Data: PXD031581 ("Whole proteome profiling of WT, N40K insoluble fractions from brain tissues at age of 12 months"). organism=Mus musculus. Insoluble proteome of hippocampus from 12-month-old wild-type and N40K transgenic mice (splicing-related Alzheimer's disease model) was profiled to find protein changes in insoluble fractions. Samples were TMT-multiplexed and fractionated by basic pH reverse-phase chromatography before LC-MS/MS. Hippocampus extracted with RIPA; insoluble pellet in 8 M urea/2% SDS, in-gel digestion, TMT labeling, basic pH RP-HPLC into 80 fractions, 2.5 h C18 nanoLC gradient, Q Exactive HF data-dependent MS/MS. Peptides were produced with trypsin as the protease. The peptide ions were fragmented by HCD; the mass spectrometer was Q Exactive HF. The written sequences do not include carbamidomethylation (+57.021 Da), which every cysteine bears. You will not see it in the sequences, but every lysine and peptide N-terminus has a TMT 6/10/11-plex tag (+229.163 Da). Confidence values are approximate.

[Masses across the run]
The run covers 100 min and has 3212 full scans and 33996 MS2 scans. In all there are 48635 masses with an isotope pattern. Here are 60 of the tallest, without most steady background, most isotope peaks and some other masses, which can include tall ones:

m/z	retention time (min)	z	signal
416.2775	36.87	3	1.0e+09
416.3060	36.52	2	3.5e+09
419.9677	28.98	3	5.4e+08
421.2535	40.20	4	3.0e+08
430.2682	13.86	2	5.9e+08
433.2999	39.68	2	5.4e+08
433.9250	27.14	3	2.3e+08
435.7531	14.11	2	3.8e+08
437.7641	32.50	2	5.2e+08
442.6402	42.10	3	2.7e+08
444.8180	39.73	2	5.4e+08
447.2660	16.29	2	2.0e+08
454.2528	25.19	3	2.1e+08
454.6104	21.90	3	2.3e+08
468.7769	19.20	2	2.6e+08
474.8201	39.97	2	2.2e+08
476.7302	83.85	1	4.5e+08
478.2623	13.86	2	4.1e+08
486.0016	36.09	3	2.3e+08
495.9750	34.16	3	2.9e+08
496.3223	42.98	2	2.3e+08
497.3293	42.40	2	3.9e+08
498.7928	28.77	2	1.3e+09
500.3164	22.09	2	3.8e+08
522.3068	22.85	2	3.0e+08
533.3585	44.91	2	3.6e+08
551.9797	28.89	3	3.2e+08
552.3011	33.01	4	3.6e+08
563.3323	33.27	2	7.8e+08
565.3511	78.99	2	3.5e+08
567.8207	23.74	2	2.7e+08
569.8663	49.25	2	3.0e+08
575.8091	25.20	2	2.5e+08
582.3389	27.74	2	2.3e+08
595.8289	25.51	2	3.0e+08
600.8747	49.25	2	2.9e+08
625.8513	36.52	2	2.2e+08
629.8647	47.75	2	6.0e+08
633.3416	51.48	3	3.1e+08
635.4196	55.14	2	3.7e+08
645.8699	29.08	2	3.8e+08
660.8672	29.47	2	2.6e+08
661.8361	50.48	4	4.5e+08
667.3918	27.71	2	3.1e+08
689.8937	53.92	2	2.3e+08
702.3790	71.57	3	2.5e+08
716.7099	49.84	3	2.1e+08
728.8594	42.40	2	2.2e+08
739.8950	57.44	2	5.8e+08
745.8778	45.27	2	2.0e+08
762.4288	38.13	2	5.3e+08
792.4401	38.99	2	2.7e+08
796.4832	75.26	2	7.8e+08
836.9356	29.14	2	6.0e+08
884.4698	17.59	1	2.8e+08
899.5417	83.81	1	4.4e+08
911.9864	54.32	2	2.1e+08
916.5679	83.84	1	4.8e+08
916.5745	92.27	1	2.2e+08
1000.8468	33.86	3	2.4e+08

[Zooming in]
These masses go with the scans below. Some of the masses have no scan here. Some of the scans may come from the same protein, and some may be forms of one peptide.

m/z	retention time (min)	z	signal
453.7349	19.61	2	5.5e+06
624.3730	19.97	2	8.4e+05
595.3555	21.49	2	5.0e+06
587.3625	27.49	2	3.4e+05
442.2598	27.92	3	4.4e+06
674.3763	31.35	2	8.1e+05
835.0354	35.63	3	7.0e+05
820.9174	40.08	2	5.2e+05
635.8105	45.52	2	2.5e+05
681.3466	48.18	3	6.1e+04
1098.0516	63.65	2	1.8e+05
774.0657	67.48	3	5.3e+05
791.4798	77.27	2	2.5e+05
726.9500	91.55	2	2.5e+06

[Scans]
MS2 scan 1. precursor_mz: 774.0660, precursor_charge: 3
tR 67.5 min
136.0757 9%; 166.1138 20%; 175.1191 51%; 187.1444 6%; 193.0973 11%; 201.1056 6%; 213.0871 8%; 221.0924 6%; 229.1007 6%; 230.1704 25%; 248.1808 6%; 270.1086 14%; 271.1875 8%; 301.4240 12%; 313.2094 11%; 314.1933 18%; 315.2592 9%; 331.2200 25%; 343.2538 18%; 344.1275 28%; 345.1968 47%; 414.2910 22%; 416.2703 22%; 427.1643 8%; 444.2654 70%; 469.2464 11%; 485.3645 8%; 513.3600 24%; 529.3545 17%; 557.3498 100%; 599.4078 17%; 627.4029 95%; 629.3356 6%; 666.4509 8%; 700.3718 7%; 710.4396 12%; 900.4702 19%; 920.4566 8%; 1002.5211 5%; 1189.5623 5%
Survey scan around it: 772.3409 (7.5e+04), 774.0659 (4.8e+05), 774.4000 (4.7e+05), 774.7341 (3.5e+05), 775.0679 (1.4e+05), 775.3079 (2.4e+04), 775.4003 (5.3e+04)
Labelled peaks:
mz,ion
175.1191,y1
331.2200,y2
166.1138,y2 2+
469.2464,y8 2+
345.1968,b1
444.2654,b2
557.3498,b3
900.4702,b6
313.2094,y2-H2O
314.1933,y2-NH3
629.3356,y5-NH3
700.3718,y6-NH3
920.4566,y8-NH3
1189.5623,y11-NH3
416.2703,a2
529.3545,a3
193.0973,int(GY-CO)
201.1056,int(PM-CO)
213.0871,int(PD)
221.0924,int(GY)
229.1007,int(PM)
270.1086,int(GPD)
344.1275,int(PMD)
136.0757,imm Y
230.1704,intact tag
Shortlist:
#1 DVIPMDTLGPDGYATVDRR - 90%

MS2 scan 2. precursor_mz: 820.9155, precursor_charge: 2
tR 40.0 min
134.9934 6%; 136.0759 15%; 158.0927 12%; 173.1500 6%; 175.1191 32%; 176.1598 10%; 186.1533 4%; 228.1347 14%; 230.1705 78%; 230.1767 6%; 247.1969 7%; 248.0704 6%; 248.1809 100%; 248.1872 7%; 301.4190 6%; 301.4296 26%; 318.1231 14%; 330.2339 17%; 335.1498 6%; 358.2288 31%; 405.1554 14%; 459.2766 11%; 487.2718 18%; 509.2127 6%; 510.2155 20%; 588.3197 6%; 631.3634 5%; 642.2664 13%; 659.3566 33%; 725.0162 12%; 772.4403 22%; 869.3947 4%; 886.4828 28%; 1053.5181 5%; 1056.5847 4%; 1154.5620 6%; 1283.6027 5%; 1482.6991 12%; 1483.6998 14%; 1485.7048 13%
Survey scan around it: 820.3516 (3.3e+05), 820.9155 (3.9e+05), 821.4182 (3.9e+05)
Labelled peaks:
mz,ion
175.1191,y1
335.1498,y2
642.2664,y5
869.3947,y7
1053.5181,y9
1154.5620,y10
1283.6027,y11
358.2288,b1
487.2718,b2
588.3197,b3
659.3566,b4
772.4403,b5
886.4828,b6
1056.5847,b8
158.0927,y1-NH3
318.1231,y2-NH3
405.1554,y3-NH3
330.2339,a1
459.2766,a2
631.3634,a4
228.1347,int(IN)
248.0704,int(SC)
136.0759,imm Y
230.1705,intact tag
Shortlist:
#1 QETAINIGYSCR - 99%

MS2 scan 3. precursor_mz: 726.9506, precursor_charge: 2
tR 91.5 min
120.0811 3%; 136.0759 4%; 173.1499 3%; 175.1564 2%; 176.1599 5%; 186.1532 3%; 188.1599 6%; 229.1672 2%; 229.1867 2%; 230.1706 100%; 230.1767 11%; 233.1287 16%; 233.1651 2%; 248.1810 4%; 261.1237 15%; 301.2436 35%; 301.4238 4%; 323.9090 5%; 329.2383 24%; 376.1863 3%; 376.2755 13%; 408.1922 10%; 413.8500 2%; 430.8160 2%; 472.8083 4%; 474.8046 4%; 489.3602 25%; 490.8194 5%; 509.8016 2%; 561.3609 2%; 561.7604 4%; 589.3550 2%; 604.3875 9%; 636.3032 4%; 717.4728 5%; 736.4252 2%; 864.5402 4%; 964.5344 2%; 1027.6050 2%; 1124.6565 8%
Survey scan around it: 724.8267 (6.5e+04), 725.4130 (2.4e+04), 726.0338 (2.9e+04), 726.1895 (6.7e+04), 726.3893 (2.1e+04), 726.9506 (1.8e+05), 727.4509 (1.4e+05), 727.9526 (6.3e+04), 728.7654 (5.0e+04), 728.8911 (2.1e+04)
Labelled peaks:
mz,ion
376.2755,y1
489.3602,y2
604.3875,y3
717.4728,y4
864.5402,y5
1027.6050,y6
1124.6565,y7
329.2383,b1
589.3550,b3
736.4252,b4
964.5344,b6
301.2436,a1
561.3609,a3
376.1863,int(FID)
408.1922,int(PYF)
636.3032,int(PYFID)
120.0811,imm F
136.0759,imm Y
230.1706,intact tag
Shortlist:
#1 VPYFIDLK - 99%

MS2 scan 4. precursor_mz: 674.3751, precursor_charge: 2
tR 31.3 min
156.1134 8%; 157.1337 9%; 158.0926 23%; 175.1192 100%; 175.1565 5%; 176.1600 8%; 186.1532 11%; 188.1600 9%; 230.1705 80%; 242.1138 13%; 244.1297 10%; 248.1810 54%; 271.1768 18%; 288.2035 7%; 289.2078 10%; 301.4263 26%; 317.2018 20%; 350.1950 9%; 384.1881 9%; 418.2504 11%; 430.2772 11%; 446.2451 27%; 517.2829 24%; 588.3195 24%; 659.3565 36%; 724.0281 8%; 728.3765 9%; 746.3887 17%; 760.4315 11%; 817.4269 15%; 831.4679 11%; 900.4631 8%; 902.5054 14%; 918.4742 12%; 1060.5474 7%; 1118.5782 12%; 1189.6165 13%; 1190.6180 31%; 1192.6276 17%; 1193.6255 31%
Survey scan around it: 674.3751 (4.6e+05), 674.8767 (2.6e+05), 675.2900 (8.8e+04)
Labelled peaks:
mz,ion
175.1192,y1
288.2035,y2
430.2772,y4
760.4315,y8
831.4679,y9
902.5054,y10
317.2018,b1
446.2451,b2
517.2829,b3
588.3195,b4
659.3565,b5
746.3887,b6
817.4269,b7
918.4742,b8
1060.5474,b10
158.0926,y1-NH3
271.1768,y2-NH3
728.3765,b6-H2O
900.4631,b8-H2O
289.2078,a1
418.2504,a2
244.1297,int(ATA)
230.1705,intact tag
Shortlist:
#1 SEAAASATAALR - 99%

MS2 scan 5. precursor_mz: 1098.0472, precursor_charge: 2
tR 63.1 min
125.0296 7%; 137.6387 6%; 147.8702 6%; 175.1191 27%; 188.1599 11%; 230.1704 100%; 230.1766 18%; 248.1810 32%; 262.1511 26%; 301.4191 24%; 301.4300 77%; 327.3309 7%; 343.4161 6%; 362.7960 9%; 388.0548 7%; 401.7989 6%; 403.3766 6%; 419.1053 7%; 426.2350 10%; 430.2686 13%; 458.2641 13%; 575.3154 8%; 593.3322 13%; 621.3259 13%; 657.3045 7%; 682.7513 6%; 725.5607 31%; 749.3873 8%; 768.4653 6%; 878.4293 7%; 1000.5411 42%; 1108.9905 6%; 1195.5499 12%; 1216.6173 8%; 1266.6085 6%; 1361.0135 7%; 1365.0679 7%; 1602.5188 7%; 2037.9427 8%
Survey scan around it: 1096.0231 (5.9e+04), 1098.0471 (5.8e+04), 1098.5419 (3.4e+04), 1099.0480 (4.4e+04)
Labelled peaks:
mz,ion
175.1191,y1
262.1511,y2
575.3154,y5
1000.5411,y9
1216.6173,y11
458.2641,b2
621.3259,b3
749.3873,b4
878.4293,b5
1195.5499,b8
430.2686,a2
593.3322,a3
426.2350,int(PSLQ)
230.1704,intact tag
Shortlist:
#1 PMYQETSEPSLQALESR - 99%

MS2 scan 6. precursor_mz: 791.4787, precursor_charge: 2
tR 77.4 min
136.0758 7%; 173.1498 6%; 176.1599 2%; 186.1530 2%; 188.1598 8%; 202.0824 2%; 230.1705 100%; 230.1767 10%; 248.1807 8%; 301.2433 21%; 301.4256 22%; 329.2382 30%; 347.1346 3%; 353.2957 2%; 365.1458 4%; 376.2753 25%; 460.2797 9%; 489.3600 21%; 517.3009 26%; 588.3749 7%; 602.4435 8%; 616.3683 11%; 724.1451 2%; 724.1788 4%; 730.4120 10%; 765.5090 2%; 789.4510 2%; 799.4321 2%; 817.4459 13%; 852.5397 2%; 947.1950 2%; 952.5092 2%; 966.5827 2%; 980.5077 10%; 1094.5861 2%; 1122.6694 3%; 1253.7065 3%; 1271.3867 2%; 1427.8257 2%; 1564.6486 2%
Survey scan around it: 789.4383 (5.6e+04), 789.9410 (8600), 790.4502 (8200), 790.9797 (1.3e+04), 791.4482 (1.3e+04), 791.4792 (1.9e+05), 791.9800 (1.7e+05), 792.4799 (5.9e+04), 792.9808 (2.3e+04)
Labelled peaks:
mz,ion
376.2753,y1
489.3600,y2
602.4435,y3
765.5090,y4
852.5397,y5
966.5827,y6
1122.6694,y8
1253.7065,y9
329.2382,b1
460.2797,b2
517.3009,b3
616.3683,b4
730.4120,b5
817.4459,b6
980.5077,b7
799.4321,b6-H2O
301.2433,a1
588.3749,a4
789.4510,a6
952.5092,a7
202.0824,int(NS)
347.1346,int(NSY-H2O)
365.1458,int(NSY)
136.0758,imm Y
230.1705,intact tag
Shortlist:
#1 VMGVNSYILK - 99%

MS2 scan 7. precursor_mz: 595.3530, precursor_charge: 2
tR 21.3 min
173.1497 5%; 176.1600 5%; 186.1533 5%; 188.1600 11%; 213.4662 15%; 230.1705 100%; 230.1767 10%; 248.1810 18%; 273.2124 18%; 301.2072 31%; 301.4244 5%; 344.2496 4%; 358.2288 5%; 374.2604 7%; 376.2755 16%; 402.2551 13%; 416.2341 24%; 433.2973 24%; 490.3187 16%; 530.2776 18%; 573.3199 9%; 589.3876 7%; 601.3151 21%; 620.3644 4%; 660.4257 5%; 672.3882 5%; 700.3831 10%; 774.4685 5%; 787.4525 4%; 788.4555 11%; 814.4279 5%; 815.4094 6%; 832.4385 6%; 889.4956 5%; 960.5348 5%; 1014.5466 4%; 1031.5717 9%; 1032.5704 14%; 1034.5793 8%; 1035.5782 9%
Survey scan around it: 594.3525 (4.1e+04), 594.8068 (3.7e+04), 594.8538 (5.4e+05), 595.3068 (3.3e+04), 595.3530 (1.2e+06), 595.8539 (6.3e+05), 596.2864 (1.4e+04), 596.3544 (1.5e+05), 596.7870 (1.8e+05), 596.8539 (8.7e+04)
Labelled peaks:
mz,ion
376.2755,y1
490.3187,y2
589.3876,y3
660.4257,y4
774.4685,y5
889.4956,y6
301.2072,b1
416.2341,b2
530.2776,b3
601.3151,b4
700.3831,b5
814.4279,b6
273.2124,a1
573.3199,a4
672.3882,a5
230.1705,intact tag
Shortlist:
#1 ADNAVNK - 99%

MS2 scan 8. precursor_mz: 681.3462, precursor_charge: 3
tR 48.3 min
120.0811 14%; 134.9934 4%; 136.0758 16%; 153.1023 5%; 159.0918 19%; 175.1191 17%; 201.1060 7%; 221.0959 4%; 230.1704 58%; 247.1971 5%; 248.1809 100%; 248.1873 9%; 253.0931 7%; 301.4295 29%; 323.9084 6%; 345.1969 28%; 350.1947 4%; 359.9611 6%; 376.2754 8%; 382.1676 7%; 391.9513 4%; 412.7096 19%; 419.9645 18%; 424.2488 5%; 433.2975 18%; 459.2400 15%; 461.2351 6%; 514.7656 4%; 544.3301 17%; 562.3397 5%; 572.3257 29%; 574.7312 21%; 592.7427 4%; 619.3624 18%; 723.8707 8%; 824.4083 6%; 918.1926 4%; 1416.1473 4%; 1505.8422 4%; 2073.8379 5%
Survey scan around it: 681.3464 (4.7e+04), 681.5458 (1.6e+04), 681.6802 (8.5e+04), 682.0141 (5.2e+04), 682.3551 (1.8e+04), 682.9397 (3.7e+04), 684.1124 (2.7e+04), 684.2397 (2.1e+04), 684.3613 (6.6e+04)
Labelled peaks:
mz,ion
376.2754,y1
433.2975,y2
562.3397,y3
619.3624,y4
345.1969,b1
459.2400,b2
572.3257,b3
824.4083,b5
412.7096,b5 2+
461.2351,b6 2+
544.3301,a3
159.0918,imm W
230.1704,intact tag
Shortlist:
#1 N(deam)NLHDPMAGGWGEGK - 98%

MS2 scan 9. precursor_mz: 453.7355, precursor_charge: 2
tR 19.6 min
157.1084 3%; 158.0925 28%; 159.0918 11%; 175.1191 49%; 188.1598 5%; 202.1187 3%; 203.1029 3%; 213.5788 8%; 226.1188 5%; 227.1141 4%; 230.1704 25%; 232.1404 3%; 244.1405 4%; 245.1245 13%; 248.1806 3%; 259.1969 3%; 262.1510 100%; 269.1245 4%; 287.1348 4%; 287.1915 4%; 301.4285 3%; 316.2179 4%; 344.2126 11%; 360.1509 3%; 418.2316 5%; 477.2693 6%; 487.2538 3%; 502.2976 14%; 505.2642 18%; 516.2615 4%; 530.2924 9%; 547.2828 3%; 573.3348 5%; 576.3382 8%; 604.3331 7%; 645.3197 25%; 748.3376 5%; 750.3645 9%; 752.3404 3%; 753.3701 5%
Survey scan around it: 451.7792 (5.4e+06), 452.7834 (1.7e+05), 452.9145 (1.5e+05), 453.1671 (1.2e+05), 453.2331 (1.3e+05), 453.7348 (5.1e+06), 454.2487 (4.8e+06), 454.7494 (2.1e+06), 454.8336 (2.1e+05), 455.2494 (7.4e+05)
Labelled peaks: none
Shortlist: unassigned

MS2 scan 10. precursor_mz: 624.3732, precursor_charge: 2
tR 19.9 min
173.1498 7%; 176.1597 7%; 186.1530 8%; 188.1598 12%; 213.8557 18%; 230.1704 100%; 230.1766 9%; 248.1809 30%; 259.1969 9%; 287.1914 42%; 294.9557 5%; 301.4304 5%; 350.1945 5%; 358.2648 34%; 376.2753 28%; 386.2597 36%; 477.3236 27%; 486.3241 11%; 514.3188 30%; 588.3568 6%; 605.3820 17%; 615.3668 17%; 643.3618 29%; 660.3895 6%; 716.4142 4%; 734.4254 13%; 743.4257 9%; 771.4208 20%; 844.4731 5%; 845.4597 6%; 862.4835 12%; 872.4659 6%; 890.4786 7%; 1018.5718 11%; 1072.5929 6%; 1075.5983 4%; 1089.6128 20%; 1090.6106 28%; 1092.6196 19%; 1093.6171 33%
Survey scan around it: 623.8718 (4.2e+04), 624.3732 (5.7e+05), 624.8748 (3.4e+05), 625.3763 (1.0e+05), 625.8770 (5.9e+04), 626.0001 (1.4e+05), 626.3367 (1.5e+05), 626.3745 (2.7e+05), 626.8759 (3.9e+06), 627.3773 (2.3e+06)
Labelled peaks:
mz,ion
376.2753,y1
477.3236,y2
605.3820,y3
734.4254,y4
862.4835,y5
287.1914,b1
386.2597,b2
514.3188,b3
643.3618,b4
771.4208,b5
872.4659,b6
588.3568,y3-NH3
716.4142,y4-H2O
844.4731,y5-H2O
845.4597,y5-NH3
259.1969,a1
358.2648,a2
486.3241,a3
743.4257,a5
615.3668,prec-H2O 2+
230.1704,intact tag
Shortlist:
#1 GVQEQTK - 99%

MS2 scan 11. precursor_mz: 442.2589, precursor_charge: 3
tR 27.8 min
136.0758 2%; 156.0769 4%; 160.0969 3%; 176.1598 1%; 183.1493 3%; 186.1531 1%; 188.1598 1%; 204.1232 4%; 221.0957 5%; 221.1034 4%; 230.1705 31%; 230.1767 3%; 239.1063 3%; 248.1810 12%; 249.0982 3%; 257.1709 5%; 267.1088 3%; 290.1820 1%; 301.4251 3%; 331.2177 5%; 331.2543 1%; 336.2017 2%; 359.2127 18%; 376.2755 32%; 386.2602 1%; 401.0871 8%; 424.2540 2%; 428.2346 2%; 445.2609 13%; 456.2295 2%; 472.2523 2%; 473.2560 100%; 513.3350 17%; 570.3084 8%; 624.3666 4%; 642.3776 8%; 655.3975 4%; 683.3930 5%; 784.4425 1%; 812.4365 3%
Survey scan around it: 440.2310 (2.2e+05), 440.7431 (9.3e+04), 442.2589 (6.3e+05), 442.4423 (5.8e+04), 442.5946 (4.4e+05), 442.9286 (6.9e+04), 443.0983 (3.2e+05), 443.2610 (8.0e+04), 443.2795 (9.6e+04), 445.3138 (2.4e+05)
Labelled peaks:
mz,ion
376.2755,y1
513.3350,y2
257.1709,y2 2+
642.3776,y3
359.2127,b1
473.2560,b2
570.3084,b3
683.3930,b4
812.4365,b5
624.3666,y3-H2O
456.2295,b2-NH3
331.2177,a1
445.2609,a2
655.3975,a4
784.4425,a5
249.0982,int(EH-H2O)
267.1088,int(EH)
230.1705,intact tag
Shortlist:
#1 ENPLEHK - 99%

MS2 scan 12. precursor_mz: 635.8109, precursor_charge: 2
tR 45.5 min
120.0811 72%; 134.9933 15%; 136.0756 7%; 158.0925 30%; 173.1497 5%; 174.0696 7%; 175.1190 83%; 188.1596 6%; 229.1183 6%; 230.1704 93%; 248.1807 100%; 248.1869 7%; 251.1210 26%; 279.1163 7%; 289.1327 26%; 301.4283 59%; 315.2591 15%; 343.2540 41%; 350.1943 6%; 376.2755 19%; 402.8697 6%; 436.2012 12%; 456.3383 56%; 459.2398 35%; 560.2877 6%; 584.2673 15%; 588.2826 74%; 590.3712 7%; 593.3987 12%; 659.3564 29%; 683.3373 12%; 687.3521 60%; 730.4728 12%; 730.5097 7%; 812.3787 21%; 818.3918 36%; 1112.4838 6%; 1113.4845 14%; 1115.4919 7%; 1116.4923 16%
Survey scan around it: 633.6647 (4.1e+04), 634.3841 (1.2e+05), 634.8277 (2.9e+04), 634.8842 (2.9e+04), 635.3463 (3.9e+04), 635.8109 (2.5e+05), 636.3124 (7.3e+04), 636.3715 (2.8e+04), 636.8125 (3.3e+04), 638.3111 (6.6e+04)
Labelled peaks:
mz,ion
175.1190,y1
584.2673,y4
683.3373,y5
812.3787,y6
459.2398,b3
588.2826,b4
687.3521,b5
818.3918,b6
158.0925,y1-NH3
289.1327,y2-NH3
436.2012,y3-NH3
560.2877,a4
659.3564,a5
229.1183,int(EV)
251.1210,int(MF-CO)
279.1163,int(MF)
120.0811,imm F
230.1704,intact tag
Shortlist:
#1 GGDEVMFMR - 99%

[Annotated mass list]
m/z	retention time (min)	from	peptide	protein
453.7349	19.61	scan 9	not assigned	-
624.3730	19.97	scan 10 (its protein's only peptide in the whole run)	GVQEQTK	Wwp1 (rests on one peptide)
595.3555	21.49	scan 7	ADNAVNK	Atp8a2 (or a close relative)
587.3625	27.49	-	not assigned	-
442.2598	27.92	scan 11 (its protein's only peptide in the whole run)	ENPLEHK	Arhgap26 (rests on one peptide)
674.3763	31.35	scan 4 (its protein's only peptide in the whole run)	SEAAASATAALR	Jmy (rests on one peptide)
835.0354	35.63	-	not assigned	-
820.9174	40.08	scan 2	QETAINIGYSCR	Atp8a2
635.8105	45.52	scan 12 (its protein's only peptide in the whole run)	GGDEVMFMR	Sec63 (rests on one peptide)
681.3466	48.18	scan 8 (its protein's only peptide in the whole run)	N(deam)NLHDPMAGGWGEGK	Apbb1 (rests on one peptide)
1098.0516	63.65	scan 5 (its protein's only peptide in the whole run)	PMYQETSEPSLQALESR	Aimp2 (rests on one peptide)
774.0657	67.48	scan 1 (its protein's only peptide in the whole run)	DVIPMDTLGPDGYATVDRR	Arvcf (rests on one peptide)
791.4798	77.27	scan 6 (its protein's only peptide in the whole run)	VMGVNSYILK	Uqcc1 (rests on one peptide)
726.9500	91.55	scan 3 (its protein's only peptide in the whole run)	VPYFIDLK	Abhd12 (rests on one peptide)

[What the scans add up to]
- Scans 2 and 7: 2 peptides of Phospholipid-transporting ATPase IB (Atp8a2, P98200). These scans cover residues 105-111 and 669-680 of its 1148 residues. 1 of the peptides could also come from a close relative.